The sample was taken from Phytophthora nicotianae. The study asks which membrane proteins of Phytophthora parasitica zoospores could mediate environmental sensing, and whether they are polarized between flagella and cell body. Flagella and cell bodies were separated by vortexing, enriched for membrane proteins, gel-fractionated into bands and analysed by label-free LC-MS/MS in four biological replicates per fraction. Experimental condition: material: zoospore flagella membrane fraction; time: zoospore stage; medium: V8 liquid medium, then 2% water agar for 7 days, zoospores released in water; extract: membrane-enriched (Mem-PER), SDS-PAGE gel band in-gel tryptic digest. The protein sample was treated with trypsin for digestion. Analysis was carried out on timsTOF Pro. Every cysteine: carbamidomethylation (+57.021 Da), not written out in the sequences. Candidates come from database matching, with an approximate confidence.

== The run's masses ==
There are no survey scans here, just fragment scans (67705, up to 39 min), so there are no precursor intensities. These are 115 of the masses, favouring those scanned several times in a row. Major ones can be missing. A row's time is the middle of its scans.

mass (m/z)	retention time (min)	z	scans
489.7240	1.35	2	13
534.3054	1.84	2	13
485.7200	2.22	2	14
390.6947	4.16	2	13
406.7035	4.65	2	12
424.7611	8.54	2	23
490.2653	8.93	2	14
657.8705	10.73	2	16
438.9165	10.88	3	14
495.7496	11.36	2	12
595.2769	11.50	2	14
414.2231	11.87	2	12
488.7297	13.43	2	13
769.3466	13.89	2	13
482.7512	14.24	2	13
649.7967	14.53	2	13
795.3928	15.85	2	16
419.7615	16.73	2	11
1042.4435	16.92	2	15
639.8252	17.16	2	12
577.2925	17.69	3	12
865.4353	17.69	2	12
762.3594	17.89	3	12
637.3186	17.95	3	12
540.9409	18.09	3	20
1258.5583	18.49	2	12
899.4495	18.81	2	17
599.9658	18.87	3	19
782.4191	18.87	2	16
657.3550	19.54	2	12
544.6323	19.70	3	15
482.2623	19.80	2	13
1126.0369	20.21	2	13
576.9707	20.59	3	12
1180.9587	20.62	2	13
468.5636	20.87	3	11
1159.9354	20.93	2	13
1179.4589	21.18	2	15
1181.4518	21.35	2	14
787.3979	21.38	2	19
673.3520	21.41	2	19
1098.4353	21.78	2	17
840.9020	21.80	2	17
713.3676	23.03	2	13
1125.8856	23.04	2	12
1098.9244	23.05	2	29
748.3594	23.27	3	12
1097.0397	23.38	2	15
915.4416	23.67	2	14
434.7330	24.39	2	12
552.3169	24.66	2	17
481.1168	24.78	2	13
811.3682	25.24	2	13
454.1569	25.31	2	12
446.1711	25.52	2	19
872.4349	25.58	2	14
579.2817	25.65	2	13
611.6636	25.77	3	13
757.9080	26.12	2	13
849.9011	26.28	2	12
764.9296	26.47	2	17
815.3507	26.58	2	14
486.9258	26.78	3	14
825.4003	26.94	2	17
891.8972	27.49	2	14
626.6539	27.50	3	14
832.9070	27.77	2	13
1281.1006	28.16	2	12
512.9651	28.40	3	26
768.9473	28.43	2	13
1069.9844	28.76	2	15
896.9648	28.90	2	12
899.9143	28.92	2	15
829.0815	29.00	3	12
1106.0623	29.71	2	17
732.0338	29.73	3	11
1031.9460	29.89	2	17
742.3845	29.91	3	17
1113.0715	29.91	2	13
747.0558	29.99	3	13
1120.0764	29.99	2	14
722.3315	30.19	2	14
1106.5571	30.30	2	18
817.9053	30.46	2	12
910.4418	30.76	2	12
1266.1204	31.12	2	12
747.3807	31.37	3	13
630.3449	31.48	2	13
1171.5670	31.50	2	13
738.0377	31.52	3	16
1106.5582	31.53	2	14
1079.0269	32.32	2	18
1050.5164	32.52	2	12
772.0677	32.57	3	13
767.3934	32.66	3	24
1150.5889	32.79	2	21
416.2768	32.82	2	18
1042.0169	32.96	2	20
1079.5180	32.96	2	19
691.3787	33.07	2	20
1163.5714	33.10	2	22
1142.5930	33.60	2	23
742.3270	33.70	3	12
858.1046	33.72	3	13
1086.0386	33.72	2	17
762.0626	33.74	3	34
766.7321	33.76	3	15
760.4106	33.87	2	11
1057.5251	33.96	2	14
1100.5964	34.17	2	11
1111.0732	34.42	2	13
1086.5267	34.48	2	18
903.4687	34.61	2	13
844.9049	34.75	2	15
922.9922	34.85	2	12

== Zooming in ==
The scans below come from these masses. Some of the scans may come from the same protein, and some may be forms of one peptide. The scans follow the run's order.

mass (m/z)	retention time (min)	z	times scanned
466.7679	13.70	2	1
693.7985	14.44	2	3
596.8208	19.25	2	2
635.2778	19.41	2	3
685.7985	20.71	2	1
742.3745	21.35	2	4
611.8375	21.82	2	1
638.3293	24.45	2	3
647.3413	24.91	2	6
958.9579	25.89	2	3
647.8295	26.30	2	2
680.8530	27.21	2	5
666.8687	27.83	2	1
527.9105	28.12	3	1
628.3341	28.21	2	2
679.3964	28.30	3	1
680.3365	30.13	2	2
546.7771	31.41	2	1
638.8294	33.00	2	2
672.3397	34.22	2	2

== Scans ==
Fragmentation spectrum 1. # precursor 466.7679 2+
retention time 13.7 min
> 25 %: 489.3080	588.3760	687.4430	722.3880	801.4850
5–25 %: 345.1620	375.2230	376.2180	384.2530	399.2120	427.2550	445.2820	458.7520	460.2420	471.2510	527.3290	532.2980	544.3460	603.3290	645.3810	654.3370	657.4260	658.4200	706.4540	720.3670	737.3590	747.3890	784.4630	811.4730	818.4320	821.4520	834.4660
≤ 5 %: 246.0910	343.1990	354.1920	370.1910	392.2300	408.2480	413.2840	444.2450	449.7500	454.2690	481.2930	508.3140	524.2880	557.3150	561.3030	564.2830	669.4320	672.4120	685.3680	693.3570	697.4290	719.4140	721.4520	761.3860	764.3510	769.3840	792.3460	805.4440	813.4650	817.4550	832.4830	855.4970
Marked peaks: {"y3 +TQK": 376.2180, "y4 +I": 489.3080, "y5 +V": 588.3760, "y6 +V": 687.4430, "y7 +N": 801.4850, "b2 +MN": 246.0910, "b3 +V": 345.1620, "b5 +VI": 557.3150, "y6-H2O": 669.4320, "y7-NH3": 784.4630, "b7-NH3": 769.3840, "internal-ITQ": 343.1990}
Plausible peptides:
1. MNVVITQK 0.99

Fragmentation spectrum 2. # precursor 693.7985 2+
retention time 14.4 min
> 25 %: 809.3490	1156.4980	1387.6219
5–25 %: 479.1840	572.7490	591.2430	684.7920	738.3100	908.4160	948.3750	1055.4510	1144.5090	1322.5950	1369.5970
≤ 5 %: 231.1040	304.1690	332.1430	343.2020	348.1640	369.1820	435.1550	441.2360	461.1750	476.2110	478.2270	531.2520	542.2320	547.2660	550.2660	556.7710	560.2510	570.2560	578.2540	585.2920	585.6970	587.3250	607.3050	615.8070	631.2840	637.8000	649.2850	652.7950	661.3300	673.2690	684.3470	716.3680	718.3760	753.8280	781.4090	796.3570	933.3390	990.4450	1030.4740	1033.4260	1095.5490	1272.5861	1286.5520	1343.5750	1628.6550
Marked peaks: {"y2 +ER": 304.1690, "y4 +GD": 476.2110, "y5 +D": 591.2430, "y6 +F": 738.3100, "y7 +A": 809.3490, "y8 +V": 908.4160, "y9 +M(ox)": 1055.4510, "y10 +T": 1156.4980, "b3 +TET": 332.1430, "b4 +M(ox)": 479.1840, "b5 +V": 578.2540, "b6 +A": 649.2850, "b7 +F": 796.3570, "b4-H2O": 461.1750, "b5-H2O": 560.2510, "b6-CH4SO": 585.2920, "b6-H2O": 631.2840, "precursor-H2O^2": 684.7920, "internal-FDGD": 435.1550}
Plausible peptides:
1. TETM(ox)VAFDGDER 0.99

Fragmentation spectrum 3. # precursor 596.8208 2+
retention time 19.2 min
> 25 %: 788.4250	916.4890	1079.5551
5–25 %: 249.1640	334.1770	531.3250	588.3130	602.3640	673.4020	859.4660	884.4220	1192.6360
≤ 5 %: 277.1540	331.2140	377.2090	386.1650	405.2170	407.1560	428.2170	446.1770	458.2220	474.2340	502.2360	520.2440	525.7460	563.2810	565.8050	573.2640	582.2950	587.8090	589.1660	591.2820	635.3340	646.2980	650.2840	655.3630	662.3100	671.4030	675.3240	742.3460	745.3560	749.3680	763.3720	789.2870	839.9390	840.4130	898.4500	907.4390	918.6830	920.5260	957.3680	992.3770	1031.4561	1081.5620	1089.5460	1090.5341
Marked peaks: {"y3 +GVR": 331.2140, "y5 +TV": 531.3250, "y6 +A": 602.3640, "y7 +A": 673.4020, "y8 +D": 788.4250, "y9 +A": 859.4660, "y10 +G": 916.4890, "y11 +Y": 1079.5551, "b2 +LY": 277.1540, "b3 +G": 334.1770, "b4 +A": 405.2170, "b5 +D": 520.2440, "b6 +A": 591.2820, "b7 +A": 662.3100, "b8 +T": 763.3720, "b5-H2O": 502.2360, "b6-H2O": 573.2640, "b8-H2O": 745.3560, "a2": 249.1640, "a6": 563.2810, "precursor-H2O^2": 587.8090, "precursor-NH3^2": 588.3130, "precursor": 1192.6360, "internal-YGAD": 407.1560}
Plausible peptides:
1. LYGADAATVGVR 0.99

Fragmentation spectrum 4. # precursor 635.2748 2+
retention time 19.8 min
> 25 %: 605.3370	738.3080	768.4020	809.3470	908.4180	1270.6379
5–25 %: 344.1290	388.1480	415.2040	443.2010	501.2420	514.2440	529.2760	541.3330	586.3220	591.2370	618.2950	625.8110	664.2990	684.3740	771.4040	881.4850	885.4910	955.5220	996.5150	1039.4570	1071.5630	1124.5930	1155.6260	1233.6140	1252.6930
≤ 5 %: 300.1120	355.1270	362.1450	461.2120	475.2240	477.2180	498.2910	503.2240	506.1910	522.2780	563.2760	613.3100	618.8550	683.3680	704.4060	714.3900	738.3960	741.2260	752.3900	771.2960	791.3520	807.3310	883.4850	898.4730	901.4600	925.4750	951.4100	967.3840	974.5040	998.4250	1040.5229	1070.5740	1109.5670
Against scan 2, this peptide measures about 117.05 Da lighter. The peaks in common include that scan's y5, y6, y7 and y8. Moved by the same mass: that scan's b4 to 362.1450 (b3 here), b5 to 461.2120 (b4 here), y10 to 1039.4570 (y9 here).
Marked peaks: {"y5": 591.2370, "y6 +F": 738.3080, "y7 +A": 809.3470, "y8 +V": 908.4180, "y9 +M": 1039.4570, "b3 +ETM": 362.1450, "b4 +V": 461.2120, "b3-H2O": 344.1290, "b4-H2O": 443.2010, "b5-H2O": 514.2440}
Plausible peptides:
1. ETMVAFDGDER 0.99

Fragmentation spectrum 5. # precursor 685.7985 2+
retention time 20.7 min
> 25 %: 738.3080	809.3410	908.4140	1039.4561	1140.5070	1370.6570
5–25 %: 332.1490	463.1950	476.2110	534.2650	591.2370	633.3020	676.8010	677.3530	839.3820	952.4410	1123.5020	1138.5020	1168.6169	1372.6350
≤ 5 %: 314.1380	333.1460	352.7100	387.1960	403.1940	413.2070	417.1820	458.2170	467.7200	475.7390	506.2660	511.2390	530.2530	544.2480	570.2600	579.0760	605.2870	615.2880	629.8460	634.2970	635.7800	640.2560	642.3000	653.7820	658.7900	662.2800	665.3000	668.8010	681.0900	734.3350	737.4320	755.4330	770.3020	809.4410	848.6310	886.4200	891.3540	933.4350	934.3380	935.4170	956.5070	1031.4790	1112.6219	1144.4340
Against scan 2, the neutral mass is about 16.00 Da lighter. The peaks in common include scan 2's b3, y4, y5, y6, y7 and y8. Moved by the same mass: that scan's y9 to 1039.4561, y10 to 1140.5070.
Marked peaks: {"y4": 476.2110, "y5 +D": 591.2370, "y6 +F": 738.3080, "y7 +A": 809.3410, "y8 +V": 908.4140, "y9 +M": 1039.4561, "y10 +T": 1140.5070, "b3 +TET": 332.1490, "b6 +MVA": 633.3020, "b3-H2O": 314.1380, "b5-H2O": 544.2480, "b6-H2O": 615.2880, "precursor-H2O^2": 676.8010}
Plausible peptides:
1. TETMVAFDGDER 0.99

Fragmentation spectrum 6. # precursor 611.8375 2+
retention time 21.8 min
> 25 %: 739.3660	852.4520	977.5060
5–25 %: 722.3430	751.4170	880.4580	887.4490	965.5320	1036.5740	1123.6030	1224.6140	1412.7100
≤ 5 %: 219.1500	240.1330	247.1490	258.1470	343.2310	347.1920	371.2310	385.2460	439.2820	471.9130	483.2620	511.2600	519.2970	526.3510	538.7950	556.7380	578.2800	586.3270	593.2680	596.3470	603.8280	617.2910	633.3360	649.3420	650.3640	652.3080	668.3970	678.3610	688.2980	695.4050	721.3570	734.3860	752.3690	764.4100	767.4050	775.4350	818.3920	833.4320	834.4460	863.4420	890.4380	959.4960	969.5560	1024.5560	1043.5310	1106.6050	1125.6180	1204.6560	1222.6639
Marked peaks: {"y3 +EAK": 347.1920, "y6 +QTY": 739.3660, "y7 +L": 852.4520, "y8 +L": 965.5320, "y9 +A": 1036.5740, "y10 +S": 1123.6030, "b3 +VSA": 258.1470, "b4 +L": 371.2310, "y6-H2O": 721.3570, "y6-NH3": 722.3430, "y7-H2O": 834.4460, "b3-H2O": 240.1330, "b7-H2O": 695.4050, "internal-SALL": 385.2460}
Plausible peptides:
1. VSALLQTYEAK 0.99

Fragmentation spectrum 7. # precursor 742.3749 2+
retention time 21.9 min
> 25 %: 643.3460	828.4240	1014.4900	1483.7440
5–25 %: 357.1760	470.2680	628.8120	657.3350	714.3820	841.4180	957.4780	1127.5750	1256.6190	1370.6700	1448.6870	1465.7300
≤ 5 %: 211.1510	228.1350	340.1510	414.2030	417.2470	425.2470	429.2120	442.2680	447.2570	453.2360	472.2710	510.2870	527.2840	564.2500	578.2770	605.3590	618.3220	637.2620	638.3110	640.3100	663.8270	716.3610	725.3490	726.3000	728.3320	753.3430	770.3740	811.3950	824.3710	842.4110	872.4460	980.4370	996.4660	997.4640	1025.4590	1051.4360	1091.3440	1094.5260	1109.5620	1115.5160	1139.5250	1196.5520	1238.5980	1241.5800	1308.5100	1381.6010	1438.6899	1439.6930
Marked peaks: {"y3 +ELR": 417.2470, "y5 +PE": 643.3460, "y6 +A": 714.3820, "y7 +N": 828.4240, "y8 +E": 957.4780, "y9 +G": 1014.4900, "y10 +L": 1127.5750, "y11 +E": 1256.6190, "y11^2": 628.8120, "y12 +N": 1370.6700, "b2 +LN": 228.1350, "b3 +E": 357.1760, "b4 +L": 470.2680, "b5 +G": 527.2840, "b7 +EN": 770.3740, "b8 +A": 841.4180, "b11 +PEE": 1196.5520, "y7-NH3": 811.3950, "y9-H2O": 996.4660, "y9-NH3": 997.4640, "y10-H2O": 1109.5620, "y11-H2O": 1238.5980, "b3-NH3": 340.1510, "b4-NH3": 453.2360, "b6-H2O": 638.3110, "b7-NH3": 753.3430, "b8-NH3": 824.3710, "a4": 442.2680, "precursor": 1483.7440, "internal-NELG": 414.2030}
Plausible peptides:
1. LNELGENAPEELR 0.99

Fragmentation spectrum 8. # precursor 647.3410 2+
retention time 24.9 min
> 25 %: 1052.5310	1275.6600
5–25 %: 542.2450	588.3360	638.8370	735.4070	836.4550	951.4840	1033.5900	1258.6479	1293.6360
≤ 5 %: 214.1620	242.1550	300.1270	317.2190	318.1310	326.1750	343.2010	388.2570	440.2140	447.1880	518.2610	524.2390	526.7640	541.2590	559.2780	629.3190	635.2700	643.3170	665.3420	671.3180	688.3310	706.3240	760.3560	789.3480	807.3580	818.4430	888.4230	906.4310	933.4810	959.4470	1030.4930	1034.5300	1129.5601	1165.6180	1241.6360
Marked peaks: {"y3 +AVK": 317.2190, "y4 +A": 388.2570, "y6 +AE": 588.3360, "y7 +F": 735.4070, "y8 +T": 836.4550, "y9 +D": 951.4840, "y10 +T": 1052.5310, "y10^2": 526.7640, "y11 +I": 1165.6180, "b3 +QIT": 343.2010, "b5 +DT": 559.2780, "b8 +FAE": 906.4310, "y8-H2O": 818.4430, "y9-H2O": 933.4810, "y10-H2O": 1034.5300, "y10-NH3^2": 518.2610, "b3-NH3": 326.1750, "b4-H2O": 440.2140, "b5-H2O": 541.2590, "b5-NH3": 542.2450, "b6-H2O": 688.3310, "b7-NH3": 760.3560, "b8-H2O": 888.4230, "b9-H2O": 959.4470, "b10-H2O": 1030.4930, "b11-H2O": 1129.5601, "precursor-NH3^2": 638.8370, "internal-TDT": 318.1310}
Plausible peptides:
1. QITDTFAEAAVK 0.99

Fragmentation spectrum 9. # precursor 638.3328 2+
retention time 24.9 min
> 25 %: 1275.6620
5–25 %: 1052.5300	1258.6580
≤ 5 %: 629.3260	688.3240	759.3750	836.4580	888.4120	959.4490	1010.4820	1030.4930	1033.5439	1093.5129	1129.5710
Marked peaks: {"y8": 836.4580, "b6": 688.3240, "b7 +A": 759.3750, "b8 +E": 888.4120, "b9 +A": 959.4490, "b10 +A": 1030.4930, "b11 +V": 1129.5710, "precursor-H2O^2": 629.3260, "precursor": 1275.6620}
Plausible peptides:
1. QITD(-h2o)TFAEAAVK 0.15
2. QIT(-h2o)DTFAEAAVK 0.10
3. other 0.75

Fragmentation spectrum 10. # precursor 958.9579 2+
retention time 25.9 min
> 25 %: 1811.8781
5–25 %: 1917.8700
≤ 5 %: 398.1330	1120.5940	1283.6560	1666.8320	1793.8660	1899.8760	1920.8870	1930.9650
Marked peaks: none made
Plausible peptides: no peptide assigned

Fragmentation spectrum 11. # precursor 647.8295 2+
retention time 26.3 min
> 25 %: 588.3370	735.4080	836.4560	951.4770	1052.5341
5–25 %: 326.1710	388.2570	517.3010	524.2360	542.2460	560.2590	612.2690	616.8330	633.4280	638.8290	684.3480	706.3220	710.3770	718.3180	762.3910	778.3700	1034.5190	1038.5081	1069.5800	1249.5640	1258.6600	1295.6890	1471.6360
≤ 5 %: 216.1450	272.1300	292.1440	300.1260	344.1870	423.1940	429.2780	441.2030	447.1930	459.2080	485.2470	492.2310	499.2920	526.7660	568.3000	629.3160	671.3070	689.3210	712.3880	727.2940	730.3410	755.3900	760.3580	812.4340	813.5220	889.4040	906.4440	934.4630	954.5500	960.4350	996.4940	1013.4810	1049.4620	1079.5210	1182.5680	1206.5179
Against scan 8, this peptide measures about 0.98 Da heavier. Recurring here: that scan's y4, y6, y7, y8, y9, y10 and y10^2. Shifted by that mass: that scan's b3 to 344.1870, b5 to 560.2590.
Marked peaks: {"y4": 388.2570, "y5 +E": 517.3010, "y6 +A": 588.3370, "y7 +F": 735.4080, "y8 +T": 836.4560, "y9 +D": 951.4770, "y10 +T": 1052.5341, "y10^2": 526.7660, "b3 +Q(deam)IT": 344.1870, "b4 +D": 459.2080, "b5 +T": 560.2590, "b7 +FA": 778.3700, "y5-H2O": 499.2920, "y9-NH3": 934.4630, "y10-H2O": 1034.5190, "b3-H2O": 326.1710, "b4-H2O": 441.2030, "b5-H2O": 542.2460, "b6-H2O": 689.3210, "b7-H2O": 760.3580, "b8-H2O": 889.4040, "b9-H2O": 960.4350, "precursor-H2O^2": 638.8290}
Plausible peptides:
1. Q(deam)ITDTFAEAAVK 0.99

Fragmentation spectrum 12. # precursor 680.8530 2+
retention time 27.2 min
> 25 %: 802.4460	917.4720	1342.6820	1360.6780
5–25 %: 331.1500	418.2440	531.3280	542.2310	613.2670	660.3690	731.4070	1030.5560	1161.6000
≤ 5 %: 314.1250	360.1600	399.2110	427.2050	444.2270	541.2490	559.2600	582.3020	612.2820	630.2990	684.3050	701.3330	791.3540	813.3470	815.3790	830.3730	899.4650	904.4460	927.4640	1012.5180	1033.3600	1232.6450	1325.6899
Marked peaks: {"y4": 418.2440, "y5 +I": 531.3280, "y6 +E": 660.3690, "y7 +A": 731.4070, "y8 +A": 802.4460, "y9 +D": 917.4720, "y10 +L": 1030.5560, "y11 +M": 1161.6000, "y12 +A": 1232.6450, "b3 +QAM": 331.1500, "b4 +L": 444.2270, "b5 +D": 559.2600, "b6 +A": 630.2990, "b7 +A": 701.3330, "b8 +E": 830.3730, "y9-H2O": 899.4650, "b3-NH3": 314.1250, "b4-NH3": 427.2050, "b5-H2O": 541.2490, "b5-NH3": 542.2310, "b6-H2O": 612.2820, "b6-NH3": 613.2670, "b7-NH3": 684.3050, "b8-NH3": 813.3470, "internal-MLD": 360.1600}
Plausible peptides:
1. QAMLDAAEISGVR 0.99

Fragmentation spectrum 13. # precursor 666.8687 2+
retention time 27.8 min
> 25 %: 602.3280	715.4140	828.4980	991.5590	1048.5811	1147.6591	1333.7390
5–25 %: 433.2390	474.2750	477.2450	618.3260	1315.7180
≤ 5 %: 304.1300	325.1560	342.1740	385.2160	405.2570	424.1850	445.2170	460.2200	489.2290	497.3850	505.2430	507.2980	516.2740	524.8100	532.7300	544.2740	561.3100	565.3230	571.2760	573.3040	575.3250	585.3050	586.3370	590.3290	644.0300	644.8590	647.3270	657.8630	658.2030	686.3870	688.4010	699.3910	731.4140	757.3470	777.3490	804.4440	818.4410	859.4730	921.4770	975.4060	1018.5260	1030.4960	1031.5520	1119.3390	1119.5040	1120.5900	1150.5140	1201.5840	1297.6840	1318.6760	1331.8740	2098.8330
Marked peaks: {"y4": 474.2750, "y5 +Q": 602.3280, "y6 +I": 715.4140, "y7 +L": 828.4980, "y8 +Y": 991.5590, "y9 +G": 1048.5811, "y10 +V": 1147.6591, "b4": 342.1740, "b5 +Y": 505.2430, "b6 +L": 618.3260, "b7 +I": 731.4140, "b8 +Q": 859.4730, "y5-NH3": 585.3050, "y9-NH3": 1031.5520, "y9-NH3^2": 516.2740, "y10-H2O^2": 565.3230, "b4-NH3": 325.1560, "a5": 477.2450, "a6": 590.3290, "precursor-H2O^2": 657.8630}
Plausible peptides:
1. GQVGYLIQEGIR 0.99

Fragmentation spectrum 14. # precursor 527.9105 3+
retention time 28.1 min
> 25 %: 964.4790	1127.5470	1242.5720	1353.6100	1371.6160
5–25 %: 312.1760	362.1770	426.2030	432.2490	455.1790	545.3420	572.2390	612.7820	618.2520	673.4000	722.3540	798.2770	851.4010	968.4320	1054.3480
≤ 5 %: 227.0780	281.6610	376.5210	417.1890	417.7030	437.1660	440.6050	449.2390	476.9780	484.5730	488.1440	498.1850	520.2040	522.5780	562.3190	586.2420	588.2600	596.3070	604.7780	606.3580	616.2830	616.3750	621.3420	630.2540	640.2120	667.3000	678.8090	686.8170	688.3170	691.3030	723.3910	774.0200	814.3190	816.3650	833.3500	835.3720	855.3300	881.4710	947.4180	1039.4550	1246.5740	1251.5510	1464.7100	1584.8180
Marked peaks: {"y2 +HR": 312.1760, "y3 +H": 449.2390, "y4 +L": 562.3190, "y4^2": 281.6610, "y5 +C": 722.3540, "y6 +E": 851.4010, "y6^2": 426.2030, "y7 +L": 964.4790, "y8 +Y": 1127.5470, "y9 +D": 1242.5720, "y10 +E": 1371.6160, "b4": 455.1790, "y9-H2O^2": 612.7820, "y10-H2O": 1353.6100, "b4-H2O": 437.1660}
Plausible peptides:
1. (pyro)-QVEDYLECLHHR 0.99

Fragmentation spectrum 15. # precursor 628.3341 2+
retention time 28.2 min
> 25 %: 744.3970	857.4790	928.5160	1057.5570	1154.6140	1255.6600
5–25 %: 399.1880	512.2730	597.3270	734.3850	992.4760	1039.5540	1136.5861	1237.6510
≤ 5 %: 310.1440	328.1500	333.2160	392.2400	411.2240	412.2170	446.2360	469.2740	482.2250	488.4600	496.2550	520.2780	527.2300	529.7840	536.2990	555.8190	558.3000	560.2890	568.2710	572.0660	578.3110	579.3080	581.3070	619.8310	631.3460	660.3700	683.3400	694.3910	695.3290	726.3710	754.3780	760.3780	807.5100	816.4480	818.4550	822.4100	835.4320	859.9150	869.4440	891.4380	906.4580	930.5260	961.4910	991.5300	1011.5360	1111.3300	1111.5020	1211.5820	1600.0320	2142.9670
Marked peaks: {"y3 +SVK": 333.2160, "y5 +TY": 597.3270, "y6 +F": 744.3970, "y7 +I": 857.4790, "y8 +A": 928.5160, "y9 +E": 1057.5570, "y10 +P": 1154.6140, "b3 +TPE": 328.1500, "b4 +A": 399.1880, "b5 +I": 512.2730, "y5-H2O": 579.3080, "y9-H2O": 1039.5540, "y9-H2O^2": 520.2780, "b3-H2O": 310.1440, "b9-H2O": 992.4760, "precursor": 1255.6600, "internal-PEAI": 411.2240}
Plausible peptides:
1. TPEAIFTYSVK 0.99

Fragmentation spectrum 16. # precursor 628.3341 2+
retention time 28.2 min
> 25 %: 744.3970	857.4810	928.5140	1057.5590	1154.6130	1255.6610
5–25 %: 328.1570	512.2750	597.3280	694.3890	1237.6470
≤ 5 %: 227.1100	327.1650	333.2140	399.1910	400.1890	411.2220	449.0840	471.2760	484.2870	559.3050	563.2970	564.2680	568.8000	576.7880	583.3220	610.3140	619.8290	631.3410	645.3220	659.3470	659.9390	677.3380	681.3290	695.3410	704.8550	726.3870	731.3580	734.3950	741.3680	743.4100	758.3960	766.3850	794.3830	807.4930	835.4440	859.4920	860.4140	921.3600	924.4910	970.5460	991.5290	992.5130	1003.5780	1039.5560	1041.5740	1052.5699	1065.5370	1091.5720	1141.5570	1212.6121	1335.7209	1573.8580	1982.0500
The same precursor as scan 15 and at about the same time. Recurring here: scan 15's b5, y3, y5, y6, y7, y8, y9 and y10.
Marked peaks: {"y3 +SVK": 333.2140, "y5 +TY": 597.3280, "y6 +F": 744.3970, "y7 +I": 857.4810, "y8 +A": 928.5140, "y9 +E": 1057.5590, "y10 +P": 1154.6130, "b3 +TPE": 328.1570, "b4 +A": 399.1910, "b5 +I": 512.2750, "b6 +F": 659.3470, "y6-H2O": 726.3870, "y9-H2O": 1039.5560, "y10-H2O^2": 568.8000, "precursor-NH3^2": 619.8290, "precursor": 1255.6610}
Plausible peptides:
1. TPEAIFTYSVK 0.99

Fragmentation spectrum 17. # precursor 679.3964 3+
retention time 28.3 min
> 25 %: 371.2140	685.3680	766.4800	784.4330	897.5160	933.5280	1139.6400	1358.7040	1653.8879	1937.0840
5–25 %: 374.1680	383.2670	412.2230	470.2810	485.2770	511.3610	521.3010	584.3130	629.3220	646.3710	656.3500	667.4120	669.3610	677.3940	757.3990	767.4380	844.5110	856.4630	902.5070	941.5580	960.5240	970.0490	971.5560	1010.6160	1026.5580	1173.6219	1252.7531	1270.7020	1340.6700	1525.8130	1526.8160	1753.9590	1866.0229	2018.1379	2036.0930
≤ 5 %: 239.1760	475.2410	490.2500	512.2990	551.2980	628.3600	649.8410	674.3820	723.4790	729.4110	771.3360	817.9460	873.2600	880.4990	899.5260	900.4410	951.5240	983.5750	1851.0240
Marked peaks: {"y4": 470.2810, "y5 +N": 584.3130, "y6 +T": 685.3680, "y7 +V": 784.4330, "y8 +I": 897.5160, "y9 +E": 1026.5580, "y10 +F": 1173.6219, "y11 +P": 1270.7020, "y14 +PGT": 1525.8130, "y15 +K": 1653.8879, "y17 +LV": 1866.0229, "y17^2": 933.5280, "y18 +A": 1937.0840, "y18^3": 646.3710, "b4": 383.2670, "b5 +K": 511.3610, "b8 +PGT": 766.4800, "b10 +PF": 1010.6160, "b11 +E": 1139.6400, "b12 +I": 1252.7531, "y8-NH3": 880.4990, "y18-NH3^2": 960.5240}
Plausible peptides:
1. VALVKPGTPFEIVTNVHSK 0.99

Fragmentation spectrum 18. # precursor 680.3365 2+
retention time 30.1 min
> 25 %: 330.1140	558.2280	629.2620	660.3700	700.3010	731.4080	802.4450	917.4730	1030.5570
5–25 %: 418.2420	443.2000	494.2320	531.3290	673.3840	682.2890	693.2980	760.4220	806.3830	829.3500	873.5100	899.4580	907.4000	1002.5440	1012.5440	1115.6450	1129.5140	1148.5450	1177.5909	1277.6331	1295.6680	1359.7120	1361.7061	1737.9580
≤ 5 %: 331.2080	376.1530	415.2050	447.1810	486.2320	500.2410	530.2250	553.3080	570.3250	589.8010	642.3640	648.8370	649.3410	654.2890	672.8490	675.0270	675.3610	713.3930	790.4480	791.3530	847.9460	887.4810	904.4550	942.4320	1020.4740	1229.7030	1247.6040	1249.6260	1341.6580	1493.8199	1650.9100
Against scan 12, the neutral mass is about 1.03 Da lighter. Shared peaks include that scan's y4, y5, y6, y7, y8, y9 and y10. Moved by the same mass: that scan's b3 to 330.1140, b4 to 443.2000, b5 to 558.2280, b6 to 629.2620, b7 to 700.3010.
Marked peaks: {"y3 +GVR": 331.2080, "y4 +S": 418.2420, "y5 +I": 531.3290, "y6 +E": 660.3700, "y7 +A": 731.4080, "y8 +A": 802.4450, "y9 +D": 917.4730, "y10 +L": 1030.5570, "y11 +M(ox)": 1177.5909, "b3 +(pyro)-QAM(ox)": 330.1140, "b4 +L": 443.2000, "b5 +D": 558.2280, "b6 +A": 629.2620, "b7 +A": 700.3010, "b8 +E": 829.3500, "b9 +I": 942.4320, "y6-H2O": 642.3640, "y7-H2O": 713.3930, "y9-H2O": 899.4580, "y10-H2O": 1012.5440, "b7-H2O": 682.2890, "a4": 415.2050, "internal-M(ox)LD": 376.1530}
Plausible peptides:
1. (pyro)-QAM(ox)LDAAEISGVR 0.99

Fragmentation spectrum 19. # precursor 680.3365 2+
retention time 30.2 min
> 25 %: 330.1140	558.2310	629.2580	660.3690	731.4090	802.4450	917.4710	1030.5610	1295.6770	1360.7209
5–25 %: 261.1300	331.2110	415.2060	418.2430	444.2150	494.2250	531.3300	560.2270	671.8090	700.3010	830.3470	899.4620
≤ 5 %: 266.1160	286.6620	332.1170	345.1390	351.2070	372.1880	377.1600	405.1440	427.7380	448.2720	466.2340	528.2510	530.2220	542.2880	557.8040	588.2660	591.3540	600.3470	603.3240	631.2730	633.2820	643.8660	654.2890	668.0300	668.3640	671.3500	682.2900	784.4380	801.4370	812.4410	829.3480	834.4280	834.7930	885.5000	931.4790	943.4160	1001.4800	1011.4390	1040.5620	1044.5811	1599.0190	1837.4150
The same precursor as scan 18 and at about the same time. Recurring here: that scan's y3, y4, y5, y6, y7, y8, y9 and y10.
Marked peaks: {"y3 +GVR": 331.2110, "y4 +S": 418.2430, "y5 +I": 531.3300, "y6 +E": 660.3690, "y7 +A": 731.4090, "y8 +A": 802.4450, "y9 +D": 917.4710, "y10 +L": 1030.5610, "b3 +(pyro)-QAM(ox)": 330.1140, "b5 +LD": 558.2310, "b6 +A": 629.2580, "b7 +A": 700.3010, "b8 +E": 829.3480, "y8-H2O": 784.4380, "y9-H2O": 899.4620, "b3-CH4SO": 266.1160, "b5-CH4SO": 494.2250, "b7-H2O": 682.2900, "b10-H2O": 1011.4390, "internal-M(ox)L": 261.1300}
Plausible peptides:
1. (pyro)-QAM(ox)LDAAEISGVR 0.99

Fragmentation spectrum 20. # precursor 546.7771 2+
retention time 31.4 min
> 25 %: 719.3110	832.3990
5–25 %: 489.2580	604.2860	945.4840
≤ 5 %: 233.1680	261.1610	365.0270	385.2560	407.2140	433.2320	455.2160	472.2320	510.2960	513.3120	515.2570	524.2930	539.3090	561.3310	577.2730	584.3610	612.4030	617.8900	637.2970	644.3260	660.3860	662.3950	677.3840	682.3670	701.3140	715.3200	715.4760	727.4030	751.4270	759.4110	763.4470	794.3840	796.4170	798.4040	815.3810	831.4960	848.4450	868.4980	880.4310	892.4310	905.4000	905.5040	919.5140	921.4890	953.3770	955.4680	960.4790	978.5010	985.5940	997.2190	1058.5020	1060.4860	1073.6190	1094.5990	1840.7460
Marked peaks: {"y3 +WQR": 489.2580, "y5 +DD": 719.3110, "y6 +L": 832.3990, "y7 +I": 945.4840, "b2 +FI": 261.1610, "y3-NH3": 472.2320, "a2": 233.1680}
Plausible peptides:
1. FILDDWQR 0.99

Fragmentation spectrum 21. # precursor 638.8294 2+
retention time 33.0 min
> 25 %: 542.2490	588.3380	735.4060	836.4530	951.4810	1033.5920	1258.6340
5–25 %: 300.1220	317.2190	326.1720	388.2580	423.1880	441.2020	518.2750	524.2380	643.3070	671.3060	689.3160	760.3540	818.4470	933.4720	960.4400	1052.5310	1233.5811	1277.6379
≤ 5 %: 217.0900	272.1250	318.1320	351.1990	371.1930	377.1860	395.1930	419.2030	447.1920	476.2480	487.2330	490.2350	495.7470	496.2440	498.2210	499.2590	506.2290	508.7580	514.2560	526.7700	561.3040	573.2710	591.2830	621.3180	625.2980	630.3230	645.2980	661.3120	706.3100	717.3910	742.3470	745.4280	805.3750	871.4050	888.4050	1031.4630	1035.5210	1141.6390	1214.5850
Relative to scan 8, this peptide measures about 17.02 Da lighter. Recurring here: scan 8's y3, y4, y6, y7, y8, y9, y10 and y10^2. Moved by the same mass: scan 8's b3 to 326.1720, b5 to 542.2490.
Marked peaks: {"y3 +AVK": 317.2190, "y4 +A": 388.2580, "y6 +AE": 588.3380, "y7 +F": 735.4060, "y8 +T": 836.4530, "y9 +D": 951.4810, "y9^2": 476.2480, "y10 +T": 1052.5310, "y10^2": 526.7700, "b3 +(pyro)-QIT": 326.1720, "b4 +D": 441.2020, "b5 +T": 542.2490, "b6 +F": 689.3160, "b7 +A": 760.3540, "b9 +EA": 960.4400, "b10 +A": 1031.4630, "y7-H2O": 717.3910, "y8-H2O": 818.4470, "y9-H2O": 933.4720, "b4-H2O": 423.1880, "b5-H2O": 524.2380, "b6-H2O": 671.3060, "b7-H2O": 742.3470, "a5": 514.2560, "precursor-NH3^2": 630.3230, "internal-AEA": 272.1250, "internal-TDT-H2O": 300.1220, "internal-TDT": 318.1320, "internal-EAAV": 371.1930}
Plausible peptides:
1. (pyro)-QITDTFAEAAVK 0.99

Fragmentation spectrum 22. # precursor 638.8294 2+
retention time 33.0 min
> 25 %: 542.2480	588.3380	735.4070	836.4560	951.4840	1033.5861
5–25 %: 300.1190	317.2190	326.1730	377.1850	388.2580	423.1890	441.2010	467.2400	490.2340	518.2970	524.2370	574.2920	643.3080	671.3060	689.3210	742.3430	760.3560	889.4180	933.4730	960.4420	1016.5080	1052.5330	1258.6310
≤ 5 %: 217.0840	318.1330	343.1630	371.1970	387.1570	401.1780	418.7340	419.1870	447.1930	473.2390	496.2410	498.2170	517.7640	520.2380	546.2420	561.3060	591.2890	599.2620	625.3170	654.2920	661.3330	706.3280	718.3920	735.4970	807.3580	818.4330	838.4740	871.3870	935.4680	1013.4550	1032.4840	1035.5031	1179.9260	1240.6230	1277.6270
The same precursor as scan 21 and at about the same time. Shared peaks include scan 21's b9, y3, y4, y6, y7, y8, y9 and y10.
Marked peaks: {"y3 +AVK": 317.2190, "y4 +A": 388.2580, "y6 +AE": 588.3380, "y7 +F": 735.4070, "y8 +T": 836.4560, "y8^2": 418.7340, "y9 +D": 951.4840, "y10 +T": 1052.5330, "b3 +(pyro)-QIT": 326.1730, "b4 +D": 441.2010, "b5 +T": 542.2480, "b6 +F": 689.3210, "b7 +A": 760.3560, "b9 +EA": 960.4420, "y9-H2O": 933.4730, "y9-H2O^2": 467.2400, "y10-NH3": 1035.5031, "y10-H2O^2": 517.7640, "b4-H2O": 423.1890, "b5-H2O": 524.2370, "b6-H2O": 671.3060, "b7-H2O": 742.3430, "b8-H2O": 871.3870, "b10-H2O": 1013.4550, "internal-TD": 217.0840, "internal-TDT-H2O": 300.1190, "internal-TDT": 318.1330, "internal-AEAA": 343.1630, "internal-EAAV": 371.1970}
Plausible peptides:
1. (pyro)-QITDTFAEAAVK 0.99

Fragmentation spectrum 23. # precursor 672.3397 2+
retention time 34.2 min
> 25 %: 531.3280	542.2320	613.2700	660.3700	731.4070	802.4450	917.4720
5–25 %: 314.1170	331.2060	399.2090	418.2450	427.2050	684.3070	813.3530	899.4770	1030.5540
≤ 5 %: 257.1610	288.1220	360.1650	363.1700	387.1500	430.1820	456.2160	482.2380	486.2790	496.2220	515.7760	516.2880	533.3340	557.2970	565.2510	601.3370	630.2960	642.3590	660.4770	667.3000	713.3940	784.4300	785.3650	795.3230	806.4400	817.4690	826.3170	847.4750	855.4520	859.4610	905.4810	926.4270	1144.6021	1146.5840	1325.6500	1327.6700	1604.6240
Against scan 18, this peptide measures about 15.99 Da lighter. Recurring here: scan 18's y3, y4, y5, y6, y7, y8, y9 and y10. Shifted by that mass: that scan's b3 to 314.1170, b4 to 427.2050, b5 to 542.2320, b6 to 613.2700, b7 to 684.3070.
Marked peaks: {"y3 +GVR": 331.2060, "y4 +S": 418.2450, "y5 +I": 531.3280, "y6 +E": 660.3700, "y7 +A": 731.4070, "y8 +A": 802.4450, "y9 +D": 917.4720, "y10 +L": 1030.5540, "y10^2": 515.7760, "b3 +(pyro)-QAM": 314.1170, "b4 +L": 427.2050, "b5 +D": 542.2320, "b6 +A": 613.2700, "b7 +A": 684.3070, "b8 +E": 813.3530, "b9 +I": 926.4270, "y2-NH3": 257.1610, "y6-H2O": 642.3590, "y7-H2O": 713.3940, "y8-H2O": 784.4300, "b8-H2O": 795.3230, "a4": 399.2090, "internal-DAAE": 387.1500}
Plausible peptides:
1. (pyro)-QAMLDAAEISGVR 0.99

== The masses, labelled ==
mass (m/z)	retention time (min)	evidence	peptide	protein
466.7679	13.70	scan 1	MNVVITQK	NADH dehydrogenase [ubiquinone] iron-sulfur protein 5 (W2N3R7)
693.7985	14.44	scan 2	TETM(ox)VAFDGDER	Uncharacterized protein (W2K1X8)
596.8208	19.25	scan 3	LYGADAATVGVR	Uncharacterized protein (W2K1X8)
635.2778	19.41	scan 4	ETMVAFDGDER	Uncharacterized protein (W2K1X8)
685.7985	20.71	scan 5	TETMVAFDGDER	Uncharacterized protein (W2K1X8)
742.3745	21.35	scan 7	LNELGENAPEELR	Helicase ATP-binding domain-containing protein (W2LPL3)
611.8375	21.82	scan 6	VSALLQTYEAK	Helicase ATP-binding domain-containing protein (W2LPL3)
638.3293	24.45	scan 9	QITD(-h2o)TFAEAAVK (only a guess)	Uncharacterized protein (W2K1X8), if the peptide is right
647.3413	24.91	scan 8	QITDTFAEAAVK	Uncharacterized protein (W2K1X8)
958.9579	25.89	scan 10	unknown	-
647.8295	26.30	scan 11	Q(deam)ITDTFAEAAVK	Uncharacterized protein (W2K1X8)
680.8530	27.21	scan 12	QAMLDAAEISGVR	Uncharacterized protein (W2K1X8)
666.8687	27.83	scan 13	GQVGYLIQEGIR	Transmembrane 9 superfamily member (A0A0W8D6U8)
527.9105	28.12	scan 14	(pyro)-QVEDYLECLHHR	NADH dehydrogenase [ubiquinone] iron-sulfur protein 5 (W2N3R7)
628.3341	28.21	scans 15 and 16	TPEAIFTYSVK	Transmembrane 9 superfamily member (A0A0W8D6U8)
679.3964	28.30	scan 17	VALVKPGTPFEIVTNVHSK	Uncharacterized protein (W2K1X8)
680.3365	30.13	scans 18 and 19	(pyro)-QAM(ox)LDAAEISGVR	Uncharacterized protein (W2K1X8)
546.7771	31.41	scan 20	FILDDWQR	Helicase ATP-binding domain-containing protein (W2LPL3)
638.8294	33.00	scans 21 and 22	(pyro)-QITDTFAEAAVK	Uncharacterized protein (W2K1X8)
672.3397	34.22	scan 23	(pyro)-QAMLDAAEISGVR	Uncharacterized protein (W2K1X8)

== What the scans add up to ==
- Scans 1 and 14: 2 peptides of NADH dehydrogenase [ubiquinone] iron-sulfur protein 5 (L914_11971, W2N3R7). These scans cover residues 37-48 and 54-61 of its 80 residues.
- Scans 2, 3, 4, 5, 8, 11, 12, 17, 18, 19, 21, 22 and 23: 6 peptides of Uncharacterized protein (L917_20127, W2K1X8). These scans cover residues 76-94, 97-120, 190-201 and 217-229 of its 922 residues. Scan 9 may belong here too.
- Scans 6, 7 and 20: 3 peptides of Helicase ATP-binding domain-containing protein (L917_04349, W2LPL3). These scans cover residues 227-234 and 995-1018 of its 1099 residues.
- Scans 13, 15 and 16: 2 peptides of Transmembrane 9 superfamily member (AM588_10008000, A0A0W8D6U8). These scans cover residues 103-114 and 173-183 of its 840 residues.